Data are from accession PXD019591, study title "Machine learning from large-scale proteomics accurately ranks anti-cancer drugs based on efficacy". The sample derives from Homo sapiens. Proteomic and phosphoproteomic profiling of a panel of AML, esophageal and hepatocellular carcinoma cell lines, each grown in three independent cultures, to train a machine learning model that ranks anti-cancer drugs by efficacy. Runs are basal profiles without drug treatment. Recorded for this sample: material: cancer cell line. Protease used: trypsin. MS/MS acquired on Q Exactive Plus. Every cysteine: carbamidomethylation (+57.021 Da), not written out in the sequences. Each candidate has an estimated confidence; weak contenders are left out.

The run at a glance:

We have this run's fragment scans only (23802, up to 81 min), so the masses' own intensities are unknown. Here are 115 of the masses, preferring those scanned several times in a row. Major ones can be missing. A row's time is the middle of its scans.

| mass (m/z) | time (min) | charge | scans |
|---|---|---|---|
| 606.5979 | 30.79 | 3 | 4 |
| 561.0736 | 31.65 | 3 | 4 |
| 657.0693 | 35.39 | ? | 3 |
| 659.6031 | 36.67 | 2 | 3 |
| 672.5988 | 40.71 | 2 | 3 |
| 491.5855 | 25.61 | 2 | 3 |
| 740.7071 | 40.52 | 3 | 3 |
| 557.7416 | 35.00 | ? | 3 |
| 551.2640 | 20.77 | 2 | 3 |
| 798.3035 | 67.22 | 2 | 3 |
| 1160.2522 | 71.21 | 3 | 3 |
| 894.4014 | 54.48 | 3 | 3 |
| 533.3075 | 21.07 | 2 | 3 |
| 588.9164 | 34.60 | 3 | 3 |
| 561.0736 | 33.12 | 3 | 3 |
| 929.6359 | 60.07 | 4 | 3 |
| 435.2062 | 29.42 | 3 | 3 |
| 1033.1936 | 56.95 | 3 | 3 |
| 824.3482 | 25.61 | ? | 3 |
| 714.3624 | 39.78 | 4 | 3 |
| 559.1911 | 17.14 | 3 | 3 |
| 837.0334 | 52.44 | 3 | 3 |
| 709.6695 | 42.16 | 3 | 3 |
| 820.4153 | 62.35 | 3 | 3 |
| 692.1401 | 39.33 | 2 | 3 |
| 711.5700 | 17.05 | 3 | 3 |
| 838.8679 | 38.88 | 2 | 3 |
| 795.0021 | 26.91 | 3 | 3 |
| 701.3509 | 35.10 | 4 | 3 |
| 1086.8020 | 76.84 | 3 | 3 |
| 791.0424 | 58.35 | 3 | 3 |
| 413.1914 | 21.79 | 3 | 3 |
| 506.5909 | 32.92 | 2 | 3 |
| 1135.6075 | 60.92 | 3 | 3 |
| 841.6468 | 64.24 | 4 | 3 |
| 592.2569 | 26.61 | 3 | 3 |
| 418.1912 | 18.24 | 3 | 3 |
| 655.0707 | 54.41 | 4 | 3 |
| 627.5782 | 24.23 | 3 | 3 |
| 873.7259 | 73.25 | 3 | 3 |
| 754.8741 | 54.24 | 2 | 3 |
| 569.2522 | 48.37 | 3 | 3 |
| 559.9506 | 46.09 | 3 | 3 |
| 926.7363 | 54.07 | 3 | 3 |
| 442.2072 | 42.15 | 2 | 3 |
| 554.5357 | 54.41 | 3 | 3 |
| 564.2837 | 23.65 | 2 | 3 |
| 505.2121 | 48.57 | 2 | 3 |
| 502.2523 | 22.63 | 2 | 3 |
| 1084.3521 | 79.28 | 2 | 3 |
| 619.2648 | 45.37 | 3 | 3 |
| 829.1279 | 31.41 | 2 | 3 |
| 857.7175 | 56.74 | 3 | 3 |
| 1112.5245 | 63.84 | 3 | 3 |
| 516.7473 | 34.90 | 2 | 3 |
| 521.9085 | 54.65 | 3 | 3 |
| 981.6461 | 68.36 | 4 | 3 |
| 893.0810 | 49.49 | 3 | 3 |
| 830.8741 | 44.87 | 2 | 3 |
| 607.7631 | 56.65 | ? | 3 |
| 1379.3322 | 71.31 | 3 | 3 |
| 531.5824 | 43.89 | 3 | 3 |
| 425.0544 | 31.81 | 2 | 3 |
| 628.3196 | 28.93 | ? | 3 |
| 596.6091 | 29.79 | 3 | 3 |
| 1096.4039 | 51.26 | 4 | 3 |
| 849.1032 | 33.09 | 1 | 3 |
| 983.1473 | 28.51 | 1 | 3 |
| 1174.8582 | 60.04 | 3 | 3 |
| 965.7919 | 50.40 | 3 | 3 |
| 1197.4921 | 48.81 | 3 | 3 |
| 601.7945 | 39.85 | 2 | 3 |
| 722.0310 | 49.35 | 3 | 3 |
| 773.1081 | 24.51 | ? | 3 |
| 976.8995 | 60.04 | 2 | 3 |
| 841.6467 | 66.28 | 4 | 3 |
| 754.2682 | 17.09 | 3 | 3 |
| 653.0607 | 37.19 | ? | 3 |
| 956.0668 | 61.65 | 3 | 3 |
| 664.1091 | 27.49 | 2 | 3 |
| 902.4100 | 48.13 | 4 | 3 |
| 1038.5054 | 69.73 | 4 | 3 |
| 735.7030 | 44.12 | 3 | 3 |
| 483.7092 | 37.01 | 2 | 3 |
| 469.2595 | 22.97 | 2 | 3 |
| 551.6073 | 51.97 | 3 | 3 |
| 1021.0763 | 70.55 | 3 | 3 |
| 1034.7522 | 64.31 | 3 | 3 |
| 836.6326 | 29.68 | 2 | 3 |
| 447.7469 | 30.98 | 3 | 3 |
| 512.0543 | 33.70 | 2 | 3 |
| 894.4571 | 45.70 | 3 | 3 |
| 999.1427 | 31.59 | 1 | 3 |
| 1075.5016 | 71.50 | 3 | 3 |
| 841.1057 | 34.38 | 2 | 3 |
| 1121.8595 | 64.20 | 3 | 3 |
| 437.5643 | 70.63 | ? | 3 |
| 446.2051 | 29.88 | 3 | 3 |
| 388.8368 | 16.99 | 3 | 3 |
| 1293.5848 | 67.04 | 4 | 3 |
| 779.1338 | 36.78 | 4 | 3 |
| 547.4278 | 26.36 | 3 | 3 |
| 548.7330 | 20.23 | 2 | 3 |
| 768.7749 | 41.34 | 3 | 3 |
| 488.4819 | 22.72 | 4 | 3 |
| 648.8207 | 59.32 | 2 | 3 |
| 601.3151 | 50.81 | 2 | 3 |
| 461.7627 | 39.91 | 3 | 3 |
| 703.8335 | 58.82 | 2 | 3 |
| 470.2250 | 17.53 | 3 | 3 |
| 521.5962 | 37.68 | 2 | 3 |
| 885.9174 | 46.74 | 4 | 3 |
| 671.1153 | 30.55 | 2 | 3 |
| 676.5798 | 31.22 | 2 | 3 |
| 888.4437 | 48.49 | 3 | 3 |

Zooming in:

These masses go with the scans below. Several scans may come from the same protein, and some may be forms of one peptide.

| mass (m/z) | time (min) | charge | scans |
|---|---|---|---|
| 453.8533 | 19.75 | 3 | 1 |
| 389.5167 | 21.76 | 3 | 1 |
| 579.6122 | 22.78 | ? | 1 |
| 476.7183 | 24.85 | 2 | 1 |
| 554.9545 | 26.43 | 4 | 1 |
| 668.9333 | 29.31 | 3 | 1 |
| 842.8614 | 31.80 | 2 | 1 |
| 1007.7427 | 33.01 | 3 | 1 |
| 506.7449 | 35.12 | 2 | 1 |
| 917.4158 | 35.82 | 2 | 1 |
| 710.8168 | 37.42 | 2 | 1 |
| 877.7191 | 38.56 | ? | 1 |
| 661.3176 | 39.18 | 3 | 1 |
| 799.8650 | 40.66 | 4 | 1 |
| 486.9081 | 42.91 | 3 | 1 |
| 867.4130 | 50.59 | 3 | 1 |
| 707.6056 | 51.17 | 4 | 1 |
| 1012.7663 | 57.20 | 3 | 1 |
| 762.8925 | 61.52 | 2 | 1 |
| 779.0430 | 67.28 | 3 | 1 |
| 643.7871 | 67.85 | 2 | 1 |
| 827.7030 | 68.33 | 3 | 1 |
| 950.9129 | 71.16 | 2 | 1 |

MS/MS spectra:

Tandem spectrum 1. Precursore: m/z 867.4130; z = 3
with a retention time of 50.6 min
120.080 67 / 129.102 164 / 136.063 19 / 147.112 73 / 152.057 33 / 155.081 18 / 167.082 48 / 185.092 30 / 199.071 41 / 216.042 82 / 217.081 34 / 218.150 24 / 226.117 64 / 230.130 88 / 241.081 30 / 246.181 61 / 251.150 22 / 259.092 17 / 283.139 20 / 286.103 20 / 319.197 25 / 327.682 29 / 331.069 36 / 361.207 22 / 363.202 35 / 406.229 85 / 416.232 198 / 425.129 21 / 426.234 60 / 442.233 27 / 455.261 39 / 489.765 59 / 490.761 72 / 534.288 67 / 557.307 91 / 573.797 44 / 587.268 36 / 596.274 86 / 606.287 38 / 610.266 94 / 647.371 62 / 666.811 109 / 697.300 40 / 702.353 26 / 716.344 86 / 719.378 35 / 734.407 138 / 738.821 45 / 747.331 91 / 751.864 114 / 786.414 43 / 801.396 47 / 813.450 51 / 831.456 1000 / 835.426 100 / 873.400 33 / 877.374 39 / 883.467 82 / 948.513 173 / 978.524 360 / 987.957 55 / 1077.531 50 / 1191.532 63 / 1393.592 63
Match: KTPQGPPEIY(+79.97)SDTQFPSLQSTAK 0.98
From: Protein CDV3 homolog (CDV3, Q9UKY7)
Peak identities: [(120.080, "Imm-F"), (129.102, "y1-H2O"), (147.112, "y1"), (155.081, "int(GP)"), (167.082, "int(PS-H2O)"), (185.092, "int(PS)"), (199.071, "int(DT-H2O)"), (216.042, "Imm-Y(ph)"), (217.081, "int(DT)"), (218.150, "y2"), (226.117, "int(PQ)"), (283.139, "int(PQG)"), (319.197, "y3"), (331.069, "int(Y(+79.97)S)"), (406.229, "y4"), (416.232, "y8^2"), (426.234, "int(PSLQ)"), (455.261, "b4"), (489.765, "y9^2"), (534.288, "y5"), (587.268, "b10-H2O^2"), (596.274, "b10^2"), (606.287, "int(PQGPPE)"), (647.371, "y6"), (697.300, "b12^2"), (734.407, "y7"), (738.821, "b13-H2O^2"), (813.450, "y8-H2O"), (831.456, "y8"), (835.426, "b8"), (948.513, "b9"), (978.524, "y9"), (1191.532, "b10"), (1393.592, "b12")]

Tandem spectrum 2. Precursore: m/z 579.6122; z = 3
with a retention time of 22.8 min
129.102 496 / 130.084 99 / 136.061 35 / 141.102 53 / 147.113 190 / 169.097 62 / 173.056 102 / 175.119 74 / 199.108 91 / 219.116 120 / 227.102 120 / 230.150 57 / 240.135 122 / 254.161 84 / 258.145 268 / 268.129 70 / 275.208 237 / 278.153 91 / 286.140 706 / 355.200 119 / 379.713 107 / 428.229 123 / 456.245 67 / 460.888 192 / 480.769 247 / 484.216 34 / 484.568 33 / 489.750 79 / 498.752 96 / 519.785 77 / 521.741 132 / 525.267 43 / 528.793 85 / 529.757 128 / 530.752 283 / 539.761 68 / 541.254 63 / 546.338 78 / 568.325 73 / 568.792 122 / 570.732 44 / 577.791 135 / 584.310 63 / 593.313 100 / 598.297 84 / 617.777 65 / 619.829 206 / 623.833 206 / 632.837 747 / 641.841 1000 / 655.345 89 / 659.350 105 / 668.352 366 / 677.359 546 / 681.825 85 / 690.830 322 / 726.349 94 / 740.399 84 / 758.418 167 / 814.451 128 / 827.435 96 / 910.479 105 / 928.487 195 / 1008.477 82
Match: TPSRERSSSASSPEMK 0.50 / something unlisted 0.50
From: Serine/arginine repetitive matrix protein 2 (SRRM2, Q9UQ35), if the peptide is right
Peak identities: [(129.102, "y1-H2O"), (130.084, "y1-NH3"), (147.113, "y1"), (199.108, "b2"), (258.145, "a3"), (268.129, "b3-H2O"), (278.153, "y2"), (286.140, "b3"), (484.568, "y13^3"), (726.349, "y13^2")]

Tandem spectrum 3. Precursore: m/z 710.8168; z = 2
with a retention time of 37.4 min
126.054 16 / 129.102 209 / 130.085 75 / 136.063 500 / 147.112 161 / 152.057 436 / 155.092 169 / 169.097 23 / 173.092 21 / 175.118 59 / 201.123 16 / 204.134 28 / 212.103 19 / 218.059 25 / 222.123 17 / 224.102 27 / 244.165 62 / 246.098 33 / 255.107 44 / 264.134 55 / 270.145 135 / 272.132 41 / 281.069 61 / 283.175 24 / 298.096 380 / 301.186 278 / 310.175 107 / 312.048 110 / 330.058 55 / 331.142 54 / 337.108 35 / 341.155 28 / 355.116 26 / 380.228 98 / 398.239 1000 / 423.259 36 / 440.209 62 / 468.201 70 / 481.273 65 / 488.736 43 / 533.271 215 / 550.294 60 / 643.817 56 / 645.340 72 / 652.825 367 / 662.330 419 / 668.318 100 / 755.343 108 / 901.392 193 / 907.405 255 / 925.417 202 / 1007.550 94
Match: HCGLSLSST(+79.97)PPGK 0.85 / HCGLSLSS(+79.97)TPPGK 0.10
The peaks do not settle the modification site.
From: Centromere protein U (CENPU, Q71F23)
Peak identities under the best match: [(129.102, "y1-H2O"), (130.085, "y1-NH3"), (147.112, "y1"), (204.134, "y2"), (283.175, "y3-H2O"), (298.096, "b2"), (301.186, "y3"), (331.142, "int(CGL)"), (337.108, "b3-H2O"), (355.116, "b3"), (380.228, "y4-H2O"), (398.239, "y4"), (440.209, "a4"), (468.201, "b4"), (481.273, "y5-H3PO4"), (668.318, "b6"), (755.343, "b7"), (925.417, "b9-H3PO4")]

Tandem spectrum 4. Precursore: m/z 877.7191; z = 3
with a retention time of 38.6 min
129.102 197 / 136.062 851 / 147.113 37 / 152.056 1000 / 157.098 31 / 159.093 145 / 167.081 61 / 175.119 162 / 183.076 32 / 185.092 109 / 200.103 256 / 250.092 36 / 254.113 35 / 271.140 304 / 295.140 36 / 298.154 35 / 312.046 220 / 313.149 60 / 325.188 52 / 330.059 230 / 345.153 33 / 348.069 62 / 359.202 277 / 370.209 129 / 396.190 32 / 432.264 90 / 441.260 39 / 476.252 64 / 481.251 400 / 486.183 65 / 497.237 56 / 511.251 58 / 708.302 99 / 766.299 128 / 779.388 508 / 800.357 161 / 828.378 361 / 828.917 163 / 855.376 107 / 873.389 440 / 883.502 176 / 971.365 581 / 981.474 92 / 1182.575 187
Match: AQAVASTSTVPSPSQTM(+15.99)PSCTS(+79.97)PSR 0.75 / AQAVASTSTVPSPSQTM(+15.99)PSCT(+79.97)SPSR 0.10 / something unlisted 0.15
The peaks do not settle the modification site.
From: AN1-type zinc finger protein 2B (ZFAND2B, Q8WV99)
Peak identities under the best match: [(175.119, "y1"), (183.076, "b2-NH3"), (200.103, "b2"), (254.113, "b3-NH3"), (271.140, "b3"), (295.140, "int(PSQ-H2O)"), (313.149, "int(PSQ)"), (345.153, "y6-H3PO4^2"), (359.202, "y3"), (370.209, "b4"), (486.183, "y8^2"), (497.237, "int(PSPSQ)"), (511.251, "b6-NH3"), (766.299, "y13^2"), (873.389, "y8-H3PO4"), (971.365, "y8")]

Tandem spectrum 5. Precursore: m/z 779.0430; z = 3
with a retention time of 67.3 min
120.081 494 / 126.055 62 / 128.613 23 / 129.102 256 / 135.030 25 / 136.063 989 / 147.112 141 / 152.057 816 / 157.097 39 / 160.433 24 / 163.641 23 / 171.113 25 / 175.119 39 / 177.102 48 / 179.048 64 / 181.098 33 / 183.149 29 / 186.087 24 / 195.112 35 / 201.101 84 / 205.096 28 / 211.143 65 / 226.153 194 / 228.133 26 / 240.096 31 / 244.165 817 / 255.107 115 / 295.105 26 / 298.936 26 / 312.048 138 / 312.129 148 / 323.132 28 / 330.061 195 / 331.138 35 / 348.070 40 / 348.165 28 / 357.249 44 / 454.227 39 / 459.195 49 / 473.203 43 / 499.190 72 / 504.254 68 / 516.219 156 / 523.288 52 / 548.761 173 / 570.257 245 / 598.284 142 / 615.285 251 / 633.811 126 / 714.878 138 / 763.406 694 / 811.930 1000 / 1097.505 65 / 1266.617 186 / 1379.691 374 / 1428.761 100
Match: VGFGS(+79.97)GQPPPYDHLFEVALPK 0.90
From: Hamartin (TSC1, Q92574)
Peak identities: [(120.081, "Imm-F"), (129.102, "a2"), (147.112, "y1"), (157.097, "b2"), (171.113, "int(VA)"), (177.102, "int(GF-CO)"), (183.149, "int(LP-CO)"), (186.087, "int(GQ)"), (195.112, "int(PP)"), (205.096, "int(GF)"), (211.143, "int(LP)"), (226.153, "y2-H2O"), (244.165, "y2"), (357.249, "y3"), (473.203, "int(PPYD)"), (570.257, "int(PPPYD)"), (615.285, "b7-H3PO4"), (714.878, "y12^2"), (763.406, "y13^2"), (811.930, "y14^2"), (1428.761, "y12")]

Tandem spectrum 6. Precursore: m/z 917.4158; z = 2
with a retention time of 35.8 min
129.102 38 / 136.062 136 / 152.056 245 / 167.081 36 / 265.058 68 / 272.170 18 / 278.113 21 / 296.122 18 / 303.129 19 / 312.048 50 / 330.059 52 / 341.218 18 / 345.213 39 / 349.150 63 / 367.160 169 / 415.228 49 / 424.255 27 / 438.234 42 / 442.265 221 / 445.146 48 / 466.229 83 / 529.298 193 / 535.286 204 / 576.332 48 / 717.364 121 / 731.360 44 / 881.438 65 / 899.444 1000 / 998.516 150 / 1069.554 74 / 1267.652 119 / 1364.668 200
Match: SSQPS(+79.97)PTAVPASDSPPTK 0.99
From: MAP7 domain-containing protein 1 (MAP7D1, Q3KQU3)
Peak identities: [(129.102, "y1-H2O"), (265.058, "int(PS(+79.97))"), (303.129, "b3"), (345.213, "y3"), (424.255, "y4-H2O"), (442.265, "y4"), (529.298, "y5"), (717.364, "y15-H3PO4^2"), (731.360, "y7"), (881.438, "y9-H2O"), (899.444, "y9"), (998.516, "y10"), (1069.554, "y11"), (1267.652, "y13")]

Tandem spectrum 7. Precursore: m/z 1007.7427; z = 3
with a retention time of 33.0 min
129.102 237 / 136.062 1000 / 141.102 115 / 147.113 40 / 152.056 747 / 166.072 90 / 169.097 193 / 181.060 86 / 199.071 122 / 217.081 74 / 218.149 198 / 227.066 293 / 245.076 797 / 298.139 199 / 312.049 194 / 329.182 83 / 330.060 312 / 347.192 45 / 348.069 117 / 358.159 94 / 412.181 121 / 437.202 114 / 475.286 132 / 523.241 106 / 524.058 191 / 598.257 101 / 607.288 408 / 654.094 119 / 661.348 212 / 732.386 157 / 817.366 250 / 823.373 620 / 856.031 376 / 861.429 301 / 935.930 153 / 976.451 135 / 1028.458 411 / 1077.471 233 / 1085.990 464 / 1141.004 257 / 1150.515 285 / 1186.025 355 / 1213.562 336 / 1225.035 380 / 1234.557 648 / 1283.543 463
Match: EDLPAENGETKTEES(+79.97)PAS(+79.97)DEAGEKEAK 0.75 / EDLPAENGETKT(+79.97)EESPAS(+79.97)DEAGEKEAK 0.05 / EDLPAENGET(+79.97)KTEESPAS(+79.97)DEAGEKEAK 0.05
The peaks do not settle the modification site.
From: Non-histone chromosomal protein HMG-14 (HMGN1, P05114)
Peak identities under the best match: [(129.102, "y1-H2O"), (147.113, "y1"), (217.081, "a2"), (218.149, "y2"), (227.066, "b2-H2O"), (245.076, "b2"), (298.139, "int(PAE)"), (329.182, "y3-H2O"), (347.192, "y3"), (358.159, "b3"), (412.181, "int(PAEN)"), (437.202, "b4-H2O"), (475.286, "y4"), (523.241, "y10-H3PO4^2"), (607.288, "y12-H3PO4^2"), (661.348, "y6"), (732.386, "y7"), (861.429, "y8"), (976.451, "y9"), (1213.562, "y12-H3PO4"), (1283.543, "y24-H3PO4^2")]

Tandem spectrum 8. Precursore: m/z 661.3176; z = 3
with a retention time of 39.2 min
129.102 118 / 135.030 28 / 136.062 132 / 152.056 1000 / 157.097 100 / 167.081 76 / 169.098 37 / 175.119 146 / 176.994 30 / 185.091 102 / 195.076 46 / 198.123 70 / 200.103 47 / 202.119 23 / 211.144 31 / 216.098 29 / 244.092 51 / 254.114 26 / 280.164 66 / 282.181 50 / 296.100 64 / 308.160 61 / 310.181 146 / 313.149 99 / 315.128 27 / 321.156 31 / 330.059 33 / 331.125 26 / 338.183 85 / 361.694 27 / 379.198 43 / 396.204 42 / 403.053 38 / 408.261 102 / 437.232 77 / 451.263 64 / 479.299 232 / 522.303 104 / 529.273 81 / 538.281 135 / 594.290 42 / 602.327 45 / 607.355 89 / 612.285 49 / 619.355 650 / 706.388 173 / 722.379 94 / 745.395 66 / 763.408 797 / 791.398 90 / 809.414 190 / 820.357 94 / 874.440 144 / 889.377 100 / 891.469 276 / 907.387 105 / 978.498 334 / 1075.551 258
Match: KS(+79.97)PLAQDSPSQGSPALYR 0.99
From: Cell division cycle-associated protein 2 (CDCA2, Q69YH5)
Peak identities: [(157.097, "int(SP-CO)"), (167.081, "int(SP-H2O)"), (169.098, "int(PA)"), (175.119, "y1"), (185.091, "int(SP)"), (198.123, "b2-H3PO4"), (200.103, "int(AQ)"), (211.144, "int(PL)"), (216.098, "int(SQ)"), (244.092, "int(QD)"), (282.181, "int(PLA)"), (296.100, "b2"), (310.181, "y5^2"), (313.149, "int(PSQ)"), (315.128, "int(AQD)"), (321.156, "y2-NH3"), (331.125, "int(QDS)"), (338.183, "y2"), (361.694, "b7-H3PO4^2"), (408.261, "b4-H3PO4"), (437.232, "y8-H2O^2"), (451.263, "y3"), (479.299, "b5-H3PO4"), (522.303, "y4"), (529.273, "y10-H2O^2"), (538.281, "y10^2"), (602.327, "y5-NH3"), (607.355, "b6-H3PO4"), (619.355, "y5"), (706.388, "y6"), (722.379, "b7-H3PO4"), (745.395, "y7-H2O"), (763.408, "y7"), (809.414, "b8-H3PO4"), (820.357, "b7"), (874.440, "y8-NH3"), (889.377, "b8-H2O"), (891.469, "y8"), (907.387, "b8"), (978.498, "y9"), (1075.551, "y10")]

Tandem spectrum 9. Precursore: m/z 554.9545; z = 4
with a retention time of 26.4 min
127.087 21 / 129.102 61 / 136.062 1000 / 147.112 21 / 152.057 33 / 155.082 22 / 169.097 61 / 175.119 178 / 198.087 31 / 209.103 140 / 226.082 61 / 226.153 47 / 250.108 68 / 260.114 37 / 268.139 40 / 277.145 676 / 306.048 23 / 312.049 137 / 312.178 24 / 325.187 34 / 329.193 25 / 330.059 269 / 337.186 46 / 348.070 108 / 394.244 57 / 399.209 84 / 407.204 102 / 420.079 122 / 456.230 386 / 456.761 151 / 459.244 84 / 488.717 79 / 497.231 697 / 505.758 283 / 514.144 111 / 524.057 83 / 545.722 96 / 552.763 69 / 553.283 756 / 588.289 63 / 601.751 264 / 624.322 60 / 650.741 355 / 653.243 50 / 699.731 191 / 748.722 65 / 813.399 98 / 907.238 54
Match: HAS(+79.97)S(+79.97)S(+79.97)PES(+79.97)PKPAPAPGSHR 0.70 / something unlisted 0.30
From: Serine/arginine repetitive matrix protein 2 (SRRM2, Q9UQ35), if the peptide is right
Peak identities: [(175.119, "y1"), (209.103, "b2"), (268.139, "y5-H2O^2"), (277.145, "y5^2"), (312.178, "y2"), (337.186, "int(PAPA)"), (394.244, "int(PKPA)"), (399.209, "y3"), (456.230, "y4"), (553.283, "y5"), (624.322, "y6"), (699.731, "b12-H3PO4^2"), (748.722, "b12^2")]

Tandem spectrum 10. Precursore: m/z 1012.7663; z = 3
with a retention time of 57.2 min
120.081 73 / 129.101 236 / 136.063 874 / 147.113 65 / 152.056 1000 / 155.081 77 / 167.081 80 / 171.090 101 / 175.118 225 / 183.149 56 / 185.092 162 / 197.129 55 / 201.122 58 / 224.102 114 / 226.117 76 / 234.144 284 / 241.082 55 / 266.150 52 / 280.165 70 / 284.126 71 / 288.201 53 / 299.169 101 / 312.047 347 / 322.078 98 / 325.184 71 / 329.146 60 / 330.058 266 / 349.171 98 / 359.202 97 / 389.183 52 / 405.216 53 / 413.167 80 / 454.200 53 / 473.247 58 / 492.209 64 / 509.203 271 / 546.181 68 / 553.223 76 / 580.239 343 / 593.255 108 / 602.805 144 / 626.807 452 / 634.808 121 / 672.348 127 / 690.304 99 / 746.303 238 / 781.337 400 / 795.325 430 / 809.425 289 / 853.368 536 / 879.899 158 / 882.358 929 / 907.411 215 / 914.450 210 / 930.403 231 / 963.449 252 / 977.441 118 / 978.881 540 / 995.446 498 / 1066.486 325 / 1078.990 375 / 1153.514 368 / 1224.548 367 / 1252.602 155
Match: TSTYDNVPSLPGS(+79.97)PGEEASALSSQACDSK with an M+1 precursor 0.95
From: Rho GTPase-activating protein 25 (ARHGAP25, P42331)
Peak identities: [(129.101, "y1-H2O"), (147.113, "y1"), (155.081, "int(PG)"), (167.081, "int(PS-H2O)"), (185.092, "int(PS)"), (197.129, "int(VP)"), (201.122, "int(SL)"), (234.144, "y2"), (284.126, "int(PGE)"), (322.078, "int(PGS(+79.97))"), (329.146, "int(DNV)"), (349.171, "y3"), (413.167, "int(PGEE)"), (492.209, "int(YDNV)"), (509.203, "y4"), (580.239, "y5"), (781.337, "b7"), (795.325, "y7"), (853.368, "y17-H3PO4^2"), (882.358, "y8"), (930.403, "y19-H3PO4^2"), (977.441, "y9-H2O"), (995.446, "y9"), (1066.486, "y10"), (1078.990, "y22-H3PO4^2"), (1153.514, "y11"), (1224.548, "y12")]

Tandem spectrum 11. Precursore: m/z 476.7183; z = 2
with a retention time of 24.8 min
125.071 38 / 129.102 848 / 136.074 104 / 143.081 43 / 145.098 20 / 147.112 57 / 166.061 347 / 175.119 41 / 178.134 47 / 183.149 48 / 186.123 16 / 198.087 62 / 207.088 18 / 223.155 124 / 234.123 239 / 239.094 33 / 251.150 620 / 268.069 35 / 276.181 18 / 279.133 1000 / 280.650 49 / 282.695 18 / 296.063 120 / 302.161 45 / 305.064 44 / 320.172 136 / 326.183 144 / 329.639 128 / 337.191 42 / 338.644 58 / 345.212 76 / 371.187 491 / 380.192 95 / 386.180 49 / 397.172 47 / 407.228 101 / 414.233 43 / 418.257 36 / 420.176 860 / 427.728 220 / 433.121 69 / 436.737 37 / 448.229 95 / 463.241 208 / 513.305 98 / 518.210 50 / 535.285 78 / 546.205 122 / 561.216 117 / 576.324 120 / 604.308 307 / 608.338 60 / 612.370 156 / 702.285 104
Match: IHS(+79.97)GAKPY 0.99
From: Zinc finger protein 384 (ZNF384, Q8TF68) (or a close relative)
Peak identities: [(136.074, "Imm-Y"), (223.155, "a2"), (251.150, "b2"), (279.133, "y2"), (296.063, "int(S(+79.97)GA)"), (305.064, "int(HS(+79.97))"), (320.172, "b3-H3PO4"), (337.191, "b7-H3PO4^2"), (371.187, "y7-H3PO4^2"), (386.180, "b7^2"), (407.228, "y3"), (420.176, "y7^2"), (427.728, "p-H3PO4^2"), (433.121, "int(HS(+79.97)GA)"), (448.229, "b5-H3PO4"), (518.210, "a5"), (535.285, "y5"), (546.205, "b5"), (576.324, "b6-H3PO4"), (604.308, "y6-H3PO4"), (702.285, "y6")]

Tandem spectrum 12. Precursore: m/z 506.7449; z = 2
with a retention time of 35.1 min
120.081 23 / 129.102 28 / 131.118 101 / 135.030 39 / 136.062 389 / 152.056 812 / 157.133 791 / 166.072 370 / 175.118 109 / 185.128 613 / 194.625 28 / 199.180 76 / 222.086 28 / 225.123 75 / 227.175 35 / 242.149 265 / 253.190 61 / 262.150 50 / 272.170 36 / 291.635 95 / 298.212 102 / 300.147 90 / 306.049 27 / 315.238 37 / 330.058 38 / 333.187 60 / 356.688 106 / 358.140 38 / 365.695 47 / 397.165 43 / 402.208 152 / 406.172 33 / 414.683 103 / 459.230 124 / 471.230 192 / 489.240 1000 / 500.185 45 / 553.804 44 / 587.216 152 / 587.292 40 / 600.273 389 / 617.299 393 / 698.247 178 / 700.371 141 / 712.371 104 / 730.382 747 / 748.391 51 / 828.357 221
Match: ALLQSS(+79.97)ASR 0.98
From: Proliferation-associated protein 2G4 (PA2G4, Q9UQ80)
Peak identities: [(157.133, "a2"), (175.118, "y1"), (185.128, "b2"), (199.180, "int(LL-CO)"), (227.175, "int(LL)"), (242.149, "int(LQ)"), (262.150, "y2"), (298.212, "b3"), (333.187, "y3"), (358.140, "y6^2"), (365.695, "y7-H3PO4^2"), (402.208, "y4-H3PO4"), (406.172, "y7-NH3^2"), (414.683, "y7^2"), (471.230, "y8^2"), (489.240, "y5-H3PO4"), (500.185, "y4"), (587.216, "y5"), (617.299, "y6-H3PO4"), (698.247, "y6-NH3"), (730.382, "y7-H3PO4"), (828.357, "y7")]

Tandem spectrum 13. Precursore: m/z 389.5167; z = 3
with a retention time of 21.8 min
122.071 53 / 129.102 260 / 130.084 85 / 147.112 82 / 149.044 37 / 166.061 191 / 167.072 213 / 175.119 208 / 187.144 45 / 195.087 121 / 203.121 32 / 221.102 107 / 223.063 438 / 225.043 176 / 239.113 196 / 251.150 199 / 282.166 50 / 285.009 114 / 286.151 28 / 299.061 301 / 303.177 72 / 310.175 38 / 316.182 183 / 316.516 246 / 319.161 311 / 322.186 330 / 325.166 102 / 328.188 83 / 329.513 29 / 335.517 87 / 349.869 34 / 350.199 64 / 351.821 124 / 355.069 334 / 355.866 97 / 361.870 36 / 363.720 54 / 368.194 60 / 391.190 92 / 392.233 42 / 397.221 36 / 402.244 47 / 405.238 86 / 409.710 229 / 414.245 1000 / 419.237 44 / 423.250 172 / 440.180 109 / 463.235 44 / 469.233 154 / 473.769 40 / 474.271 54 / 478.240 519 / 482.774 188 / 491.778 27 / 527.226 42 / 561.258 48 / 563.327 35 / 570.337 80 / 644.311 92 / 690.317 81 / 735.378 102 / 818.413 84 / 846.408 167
Match: IHT(+79.97)GDRPYK 0.98
From: Zinc finger protein 384 (ZNF384, Q8TF68) (or a close relative)
Peak identities: [(129.102, "y1-H2O"), (130.084, "y1-NH3"), (147.112, "y1"), (251.150, "b2"), (282.166, "y4^2"), (310.175, "y2"), (351.821, "y8^3"), (368.194, "y6^2"), (409.710, "y7-H3PO4^2"), (478.240, "y8-H3PO4^2"), (527.226, "y8^2"), (563.327, "y4"), (735.378, "y6"), (818.413, "y7-H3PO4")]

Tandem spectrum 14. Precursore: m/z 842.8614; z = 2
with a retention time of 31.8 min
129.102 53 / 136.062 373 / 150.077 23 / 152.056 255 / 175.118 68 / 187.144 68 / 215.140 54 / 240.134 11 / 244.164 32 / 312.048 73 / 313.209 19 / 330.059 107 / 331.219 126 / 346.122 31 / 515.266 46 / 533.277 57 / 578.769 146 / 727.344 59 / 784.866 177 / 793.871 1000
Match: TLTDEVNS(+79.97)PDSDRR 0.65 / TLTDEVNSPDS(+79.97)DRR 0.20
The peaks do not settle the modification site.
From: SWI/SNF complex subunit SMARCC2 (SMARCC2, Q8TAQ2)
Peak identities under the best match: [(175.118, "y1"), (187.144, "a2"), (215.140, "b2"), (313.209, "y2-H2O"), (331.219, "y2"), (346.122, "int(TDE)"), (515.266, "y4-H2O"), (533.277, "y4"), (578.769, "y10-H3PO4^2"), (727.344, "y6-H2O"), (793.871, "p-H3PO4^2")]

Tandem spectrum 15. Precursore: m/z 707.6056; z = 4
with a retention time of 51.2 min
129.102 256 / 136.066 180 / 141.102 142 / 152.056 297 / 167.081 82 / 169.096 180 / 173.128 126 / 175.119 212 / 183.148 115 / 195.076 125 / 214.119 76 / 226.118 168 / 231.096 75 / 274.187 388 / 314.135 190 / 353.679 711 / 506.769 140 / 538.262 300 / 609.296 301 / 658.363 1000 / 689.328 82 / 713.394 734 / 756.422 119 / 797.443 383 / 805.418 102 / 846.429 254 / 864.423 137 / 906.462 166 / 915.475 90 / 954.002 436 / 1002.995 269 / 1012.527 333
Match: KVNVTVDYIRPAS(+79.97)PATETVPAFSER 0.85 / something unlisted 0.15
From: Staphylococcal nuclease domain-containing protein 1 (SND1, Q7KZF4)
Peak identities: [(141.102, "int(PA-CO)"), (169.096, "int(PA)"), (175.119, "y1"), (214.119, "int(VN)"), (231.096, "int(TE)"), (353.679, "y6^2"), (538.262, "y4"), (609.296, "y5"), (689.328, "y6-NH3"), (713.394, "b13-H3PO4^2"), (756.422, "b7"), (797.443, "b15-H3PO4^2"), (805.418, "y7"), (846.429, "b15^2"), (906.462, "y8"), (1002.995, "b18-H2O^2")]

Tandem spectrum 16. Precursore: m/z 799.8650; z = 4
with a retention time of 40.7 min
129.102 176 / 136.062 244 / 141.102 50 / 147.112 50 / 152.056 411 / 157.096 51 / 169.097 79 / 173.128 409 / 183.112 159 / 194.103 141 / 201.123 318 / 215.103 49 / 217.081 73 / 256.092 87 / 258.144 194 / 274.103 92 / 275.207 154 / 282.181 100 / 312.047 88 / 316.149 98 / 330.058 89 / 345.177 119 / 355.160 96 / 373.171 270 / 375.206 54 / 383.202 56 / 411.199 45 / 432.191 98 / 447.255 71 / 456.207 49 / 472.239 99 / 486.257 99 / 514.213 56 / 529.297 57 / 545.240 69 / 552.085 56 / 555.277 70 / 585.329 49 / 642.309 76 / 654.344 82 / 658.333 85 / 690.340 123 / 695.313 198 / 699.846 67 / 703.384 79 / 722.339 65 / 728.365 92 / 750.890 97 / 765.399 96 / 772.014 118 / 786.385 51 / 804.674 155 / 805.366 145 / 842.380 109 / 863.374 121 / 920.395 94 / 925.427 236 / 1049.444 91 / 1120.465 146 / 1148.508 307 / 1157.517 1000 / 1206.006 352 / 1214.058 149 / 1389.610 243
Match: VTVDTGVIPASEEKAET(+79.97)PTAAEDDNEGDKK 0.50 / VTVDTGVIPAS(+79.97)EEKAETPTAAEDDNEGDKK 0.40
The peaks do not settle the modification site.
From: Eukaryotic translation initiation factor 5B (EIF5B, O60841)
Peak identities under the best match: [(129.102, "y1-H2O"), (141.102, "int(PA-CO)"), (147.112, "y1"), (157.096, "int(GV)"), (169.097, "int(PA)"), (173.128, "a2"), (183.112, "b2-H2O"), (201.123, "b2"), (215.103, "int(VD)"), (217.081, "int(DT)"), (256.092, "int(DTG-H2O)"), (258.144, "int(EK)"), (274.103, "int(DTG)"), (275.207, "y2"), (282.181, "b3-H2O"), (316.149, "int(TVD)"), (373.171, "int(VDTG)"), (447.255, "y4"), (514.213, "int(PASEE)"), (555.277, "b6-H2O"), (642.309, "int(PASEEK)"), (654.344, "b7-H2O"), (690.340, "y6"), (695.313, "y13^2"), (804.674, "y22^3"), (805.366, "y7"), (920.395, "y8"), (1049.444, "y9"), (1120.465, "y10"), (1157.517, "y22-H3PO4^2"), (1214.058, "y23-H3PO4^2"), (1389.610, "y13")]

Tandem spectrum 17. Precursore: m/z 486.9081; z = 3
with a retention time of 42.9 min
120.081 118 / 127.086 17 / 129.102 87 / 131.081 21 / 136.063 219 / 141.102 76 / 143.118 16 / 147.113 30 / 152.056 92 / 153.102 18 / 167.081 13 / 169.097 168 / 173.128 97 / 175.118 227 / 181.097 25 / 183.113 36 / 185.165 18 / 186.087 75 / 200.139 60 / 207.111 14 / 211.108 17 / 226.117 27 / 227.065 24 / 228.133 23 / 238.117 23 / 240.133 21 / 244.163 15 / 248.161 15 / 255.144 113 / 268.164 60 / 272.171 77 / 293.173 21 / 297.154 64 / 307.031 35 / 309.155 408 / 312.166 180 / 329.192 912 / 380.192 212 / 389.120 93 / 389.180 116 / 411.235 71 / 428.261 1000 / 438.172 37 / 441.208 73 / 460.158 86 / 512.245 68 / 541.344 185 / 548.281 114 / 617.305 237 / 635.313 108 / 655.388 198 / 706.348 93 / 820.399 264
Match: T(+79.97)PQAPASANLVGPR 0.99
From: Serine/arginine repetitive matrix protein 2 (SRRM2, Q9UQ35)
Peak identities: [(141.102, "int(AP-CO)"), (169.097, "int(AP)"), (175.118, "y1"), (181.097, "b2-H3PO4"), (186.087, "int(AN)"), (200.139, "int(NL-CO)"), (226.117, "int(PQ)"), (228.133, "int(NL)"), (240.133, "int(APA)"), (255.144, "y2-NH3"), (272.171, "y2"), (297.154, "int(PQA)"), (309.155, "b3-H3PO4"), (312.166, "y3-NH3"), (329.192, "y3"), (380.192, "b4-H3PO4"), (389.120, "b3-H2O"), (411.235, "y4-NH3"), (428.261, "y4"), (441.208, "int(PASAN)"), (460.158, "b4-H2O"), (541.344, "y5"), (548.281, "b6-H3PO4"), (635.313, "b7-H3PO4"), (655.388, "y6"), (706.348, "b8-H3PO4"), (820.399, "b9-H3PO4")]

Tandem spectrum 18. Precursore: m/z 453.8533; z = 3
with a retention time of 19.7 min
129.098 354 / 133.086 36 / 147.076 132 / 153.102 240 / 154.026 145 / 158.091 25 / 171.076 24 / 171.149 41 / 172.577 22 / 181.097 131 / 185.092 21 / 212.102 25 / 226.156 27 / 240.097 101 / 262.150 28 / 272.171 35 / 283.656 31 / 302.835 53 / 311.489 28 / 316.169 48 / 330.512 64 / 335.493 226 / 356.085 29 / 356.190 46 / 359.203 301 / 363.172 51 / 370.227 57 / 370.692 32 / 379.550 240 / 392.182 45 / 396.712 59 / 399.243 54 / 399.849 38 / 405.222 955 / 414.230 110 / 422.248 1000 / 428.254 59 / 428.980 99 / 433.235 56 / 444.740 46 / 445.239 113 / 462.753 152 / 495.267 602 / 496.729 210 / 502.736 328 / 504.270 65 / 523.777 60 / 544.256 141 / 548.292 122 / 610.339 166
Match: SST(+79.97)PPRQS(+79.97)PSR 0.50 / SS(+79.97)TPPRQS(+79.97)PSR 0.20 / S(+79.97)STPPRQS(+79.97)PSR 0.15 / SS(+79.97)T(+79.97)PPRQSPSR 0.05
The peaks do not settle the modification site.
From: Serine/arginine repetitive matrix protein 2 (SRRM2, Q9UQ35)
Peak identities under the best match: [(147.076, "a2"), (158.091, "y1-NH3"), (262.150, "y2"), (335.493, "y8^3"), (356.085, "b3"), (359.203, "y3"), (405.222, "y7-H3PO4^2"), (502.736, "y8^2"), (544.256, "y9-H3PO4^2")]

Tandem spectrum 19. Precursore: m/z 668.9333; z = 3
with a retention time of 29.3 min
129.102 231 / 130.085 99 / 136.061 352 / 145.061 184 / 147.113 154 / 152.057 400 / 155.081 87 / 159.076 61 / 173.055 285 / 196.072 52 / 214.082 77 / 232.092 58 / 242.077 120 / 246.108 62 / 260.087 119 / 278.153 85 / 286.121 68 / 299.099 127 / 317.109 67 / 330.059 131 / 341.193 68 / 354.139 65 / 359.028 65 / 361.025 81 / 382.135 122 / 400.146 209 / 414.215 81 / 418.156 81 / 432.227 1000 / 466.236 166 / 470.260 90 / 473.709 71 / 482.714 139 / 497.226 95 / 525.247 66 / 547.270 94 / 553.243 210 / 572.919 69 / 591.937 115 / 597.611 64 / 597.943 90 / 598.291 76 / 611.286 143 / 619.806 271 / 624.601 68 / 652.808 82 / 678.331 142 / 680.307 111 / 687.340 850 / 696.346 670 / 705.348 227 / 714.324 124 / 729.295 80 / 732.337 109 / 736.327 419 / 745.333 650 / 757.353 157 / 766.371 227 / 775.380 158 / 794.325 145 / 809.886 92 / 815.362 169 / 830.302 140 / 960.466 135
Match: DGSGTPSRHS(+79.97)LSGSS(+79.97)PGMK 0.60 / DGSGTPSRHS(+79.97)LSGS(+79.97)SPGMK 0.15 / DGSGTPS(+79.97)RHSLSGSS(+79.97)PGMK 0.15
The peaks do not settle the modification site.
From: Serine/arginine repetitive matrix protein 2 (SRRM2, Q9UQ35)
Peak identities under the best match: [(129.102, "y1-H2O"), (130.085, "y1-NH3"), (145.061, "a2"), (147.113, "y1"), (173.055, "b2"), (232.092, "a3"), (242.077, "b3-H2O"), (246.108, "int(SGT)"), (260.087, "b3"), (278.153, "y2"), (286.121, "int(PGM)"), (299.099, "b4-H2O"), (317.109, "b4"), (341.193, "int(PSR)"), (400.146, "b5-H2O"), (414.215, "y4-H2O"), (418.156, "b5"), (432.227, "y4"), (482.714, "b10-H3PO4^2"), (611.286, "b13-H3PO4^2"), (732.337, "y8-H3PO4"), (745.333, "y14-H3PO4^2"), (794.325, "y14^2"), (830.302, "y8")]

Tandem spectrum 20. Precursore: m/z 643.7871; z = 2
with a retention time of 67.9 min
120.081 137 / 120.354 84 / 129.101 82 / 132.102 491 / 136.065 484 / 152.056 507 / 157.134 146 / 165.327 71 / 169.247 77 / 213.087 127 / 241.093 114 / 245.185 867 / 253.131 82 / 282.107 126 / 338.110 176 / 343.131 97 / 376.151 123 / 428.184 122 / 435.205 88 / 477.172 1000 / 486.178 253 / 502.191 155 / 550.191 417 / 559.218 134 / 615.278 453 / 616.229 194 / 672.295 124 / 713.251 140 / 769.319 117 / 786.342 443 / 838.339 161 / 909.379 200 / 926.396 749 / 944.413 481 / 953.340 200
Match: LGS(+79.97)PDYGNSALL 0.99
From: Nuclear mitotic apparatus protein 1 (NUMA1, Q14980)
Peak identities: [(132.102, "y1"), (213.087, "int(PD)"), (245.185, "y2"), (338.110, "b3"), (376.151, "int(PDY)"), (550.191, "b5"), (615.278, "b6-H3PO4"), (672.295, "b7-H3PO4"), (713.251, "b6"), (786.342, "b8-H3PO4"), (944.413, "b10-H3PO4"), (953.340, "b9-H2O")]

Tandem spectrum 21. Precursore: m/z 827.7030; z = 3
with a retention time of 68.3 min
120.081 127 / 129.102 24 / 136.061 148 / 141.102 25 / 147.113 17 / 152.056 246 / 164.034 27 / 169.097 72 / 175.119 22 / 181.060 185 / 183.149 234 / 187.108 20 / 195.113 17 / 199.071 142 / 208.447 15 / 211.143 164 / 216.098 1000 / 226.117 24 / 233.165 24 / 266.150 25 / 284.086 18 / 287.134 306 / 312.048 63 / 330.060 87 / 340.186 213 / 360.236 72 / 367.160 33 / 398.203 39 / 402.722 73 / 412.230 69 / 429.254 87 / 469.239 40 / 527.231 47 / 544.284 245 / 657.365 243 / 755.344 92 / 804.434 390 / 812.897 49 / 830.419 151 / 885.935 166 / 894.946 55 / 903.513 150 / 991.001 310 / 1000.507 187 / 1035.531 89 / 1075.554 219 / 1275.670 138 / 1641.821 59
Match: SQAPLES(+79.97)SLDSLGDVFLDS(+79.97)GRK 0.55 / SQAPLESS(+79.97)LDSLGDVFLDS(+79.97)GRK 0.40
The peaks do not settle the modification site.
From: Nuclear mitotic apparatus protein 1 (NUMA1, Q14980)
Peak identities under the best match: [(120.081, "Imm-F"), (129.102, "y1-H2O"), (141.102, "int(AP-CO)"), (147.113, "y1"), (169.097, "int(AP)"), (183.149, "int(PL-CO)"), (199.071, "b2-NH3"), (211.143, "int(PL)"), (216.098, "b2"), (287.134, "b3"), (340.186, "int(PLE)"), (360.236, "y3"), (367.160, "b4-NH3"), (402.722, "y7-H3PO4^2"), (429.254, "y4-H3PO4"), (527.231, "y4"), (544.284, "y5-H3PO4"), (657.365, "y6-H3PO4"), (755.344, "y6"), (804.434, "y7-H3PO4"), (1075.554, "y10-H3PO4"), (1275.670, "y12-H3PO4")]

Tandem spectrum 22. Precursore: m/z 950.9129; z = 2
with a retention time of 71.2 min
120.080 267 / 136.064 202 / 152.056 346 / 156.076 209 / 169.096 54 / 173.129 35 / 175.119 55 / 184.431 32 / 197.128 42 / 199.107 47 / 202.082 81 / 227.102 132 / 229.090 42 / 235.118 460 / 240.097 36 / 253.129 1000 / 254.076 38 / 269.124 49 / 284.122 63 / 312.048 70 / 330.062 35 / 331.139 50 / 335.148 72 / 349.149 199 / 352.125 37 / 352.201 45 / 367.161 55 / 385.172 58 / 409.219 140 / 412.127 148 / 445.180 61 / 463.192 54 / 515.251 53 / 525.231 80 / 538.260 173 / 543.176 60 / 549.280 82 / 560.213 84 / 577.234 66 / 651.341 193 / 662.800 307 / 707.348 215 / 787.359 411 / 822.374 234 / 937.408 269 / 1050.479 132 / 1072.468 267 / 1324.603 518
Match: NSFNNPAY(+79.97)YVLEGVPH 0.70 / NSFNNPAYY(+79.97)VLEGVPH 0.25
The peaks do not settle the modification site.
From: Phosphatidylinositol 3,4,5-trisphosphate 5-phosphatase 2 (INPPL1, O15357)
Peak identities under the best match: [(120.080, "Imm-F"), (156.076, "y1"), (169.096, "int(PA)"), (197.128, "int(VP)"), (202.082, "b2"), (229.090, "int(NN)"), (235.118, "y2-H2O"), (253.129, "y2"), (331.139, "b3-H2O"), (349.149, "b3"), (409.219, "y4"), (412.127, "int(PAY(+79.97))"), (445.180, "b4-H2O"), (463.192, "b4"), (538.260, "y5"), (560.213, "b5-NH3"), (577.234, "b5"), (651.341, "y6"), (662.800, "y11^2"), (1324.603, "y11")]

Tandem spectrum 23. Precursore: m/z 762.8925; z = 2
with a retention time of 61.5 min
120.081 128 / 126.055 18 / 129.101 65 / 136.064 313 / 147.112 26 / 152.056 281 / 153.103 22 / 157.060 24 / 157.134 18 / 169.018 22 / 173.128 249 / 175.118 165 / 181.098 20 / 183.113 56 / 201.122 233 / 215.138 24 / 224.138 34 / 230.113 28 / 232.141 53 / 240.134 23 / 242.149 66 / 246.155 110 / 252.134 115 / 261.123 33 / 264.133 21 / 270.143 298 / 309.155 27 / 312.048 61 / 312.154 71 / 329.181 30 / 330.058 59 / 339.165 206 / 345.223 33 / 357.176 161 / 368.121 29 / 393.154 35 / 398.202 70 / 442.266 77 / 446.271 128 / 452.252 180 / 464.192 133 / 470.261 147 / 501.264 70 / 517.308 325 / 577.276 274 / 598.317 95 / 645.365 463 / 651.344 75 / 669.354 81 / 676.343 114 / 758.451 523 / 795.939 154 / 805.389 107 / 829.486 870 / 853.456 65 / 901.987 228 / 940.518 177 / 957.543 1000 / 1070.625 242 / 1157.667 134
Match: SLS(+79.97)SLQALQATVAR 0.75 / S(+79.97)LSSLQALQATVAR 0.25
The peaks do not settle the modification site.
From: Ubiquitin-associated and SH3 domain-containing protein A (UBASH3A, P57075)
Peak identities under the best match: [(173.128, "a2"), (175.118, "y1"), (183.113, "b2-H2O"), (201.122, "b2"), (242.149, "int(LQ)"), (246.155, "y2"), (270.143, "b3-H3PO4"), (329.181, "int(SLQ)"), (345.223, "y3"), (357.176, "b4-H3PO4"), (368.121, "b3"), (446.271, "y4"), (470.261, "b5-H3PO4"), (517.308, "y5"), (598.317, "b6-H3PO4"), (645.365, "y6"), (669.354, "b7-H3PO4"), (758.451, "y7"), (829.486, "y8"), (940.518, "y9-NH3"), (957.543, "y9"), (1070.625, "y10"), (1157.667, "y11")]

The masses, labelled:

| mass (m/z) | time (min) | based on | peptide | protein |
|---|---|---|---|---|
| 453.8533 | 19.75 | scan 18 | SST(+79.97)PPRQS(+79.97)PSR (site uncertain) | SRRM2 |
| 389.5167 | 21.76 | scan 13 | IHT(+79.97)GDRPYK | ZNF384 (or a close relative) |
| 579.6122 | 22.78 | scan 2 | TPSRERSSSASSPEMK (only a guess) | SRRM2, if the peptide is right |
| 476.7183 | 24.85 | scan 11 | IHS(+79.97)GAKPY | ZNF384 (or a close relative) |
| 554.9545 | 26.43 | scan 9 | HAS(+79.97)S(+79.97)S(+79.97)PES(+79.97)PKPAPAPGSHR (uncertain) | SRRM2, if the peptide is right |
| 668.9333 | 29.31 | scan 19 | DGSGTPSRHS(+79.97)LSGSS(+79.97)PGMK (site uncertain) | SRRM2 |
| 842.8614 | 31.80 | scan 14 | TLTDEVNS(+79.97)PDSDRR (site uncertain) | SMARCC2 |
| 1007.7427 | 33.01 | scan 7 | EDLPAENGETKTEES(+79.97)PAS(+79.97)DEAGEKEAK (site uncertain) | HMGN1 |
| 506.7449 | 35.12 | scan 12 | ALLQSS(+79.97)ASR | PA2G4 |
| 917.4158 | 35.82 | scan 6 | SSQPS(+79.97)PTAVPASDSPPTK | MAP7D1 |
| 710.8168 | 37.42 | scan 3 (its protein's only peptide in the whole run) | HCGLSLSST(+79.97)PPGK (site uncertain) | CENPU (rests on one peptide) |
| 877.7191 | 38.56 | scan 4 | AQAVASTSTVPSPSQTM(+15.99)PSCTS(+79.97)PSR (site uncertain) | ZFAND2B |
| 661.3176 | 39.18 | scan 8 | KS(+79.97)PLAQDSPSQGSPALYR | CDCA2 |
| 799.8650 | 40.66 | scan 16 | VTVDTGVIPASEEKAET(+79.97)PTAAEDDNEGDKK (site uncertain) | EIF5B |
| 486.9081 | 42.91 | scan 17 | T(+79.97)PQAPASANLVGPR | SRRM2 |
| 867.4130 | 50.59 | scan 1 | KTPQGPPEIY(+79.97)SDTQFPSLQSTAK | CDV3 |
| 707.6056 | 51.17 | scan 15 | KVNVTVDYIRPAS(+79.97)PATETVPAFSER | SND1 |
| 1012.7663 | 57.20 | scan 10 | TSTYDNVPSLPGS(+79.97)PGEEASALSSQACDSK with an M+1 precursor | ARHGAP25 |
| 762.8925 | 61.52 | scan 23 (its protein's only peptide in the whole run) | SLS(+79.97)SLQALQATVAR (site uncertain) | UBASH3A (rests on one peptide) |
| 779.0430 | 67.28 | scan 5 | VGFGS(+79.97)GQPPPYDHLFEVALPK | TSC1 |
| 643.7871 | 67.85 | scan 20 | LGS(+79.97)PDYGNSALL | NUMA1 |
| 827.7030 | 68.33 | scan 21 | SQAPLES(+79.97)SLDSLGDVFLDS(+79.97)GRK (site uncertain) | NUMA1 |
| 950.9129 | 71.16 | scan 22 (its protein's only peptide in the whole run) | NSFNNPAY(+79.97)YVLEGVPH (site uncertain) | INPPL1 (rests on one peptide) |

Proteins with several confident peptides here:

- Scans 11 and 13: 2 peptides of Zinc finger protein 384 (ZNF384, Q8TF68). These scans cover residues 277-284 and 366-374 of its 577 residues. Each could also come from a close relative.
- Scans 17, 18 and 19: 3 peptides of Serine/arginine repetitive matrix protein 2 (SRRM2, Q9UQ35). These scans cover residues 901-911, 1449-1467 and 2329-2342 of its 2752 residues. Scans 2 and 9 may belong here too.
- Scans 20 and 21: 2 peptides of Nuclear mitotic apparatus protein 1 (NUMA1, Q14980). These scans cover residues 1782-1803 and 1860-1871 of its 2115 residues.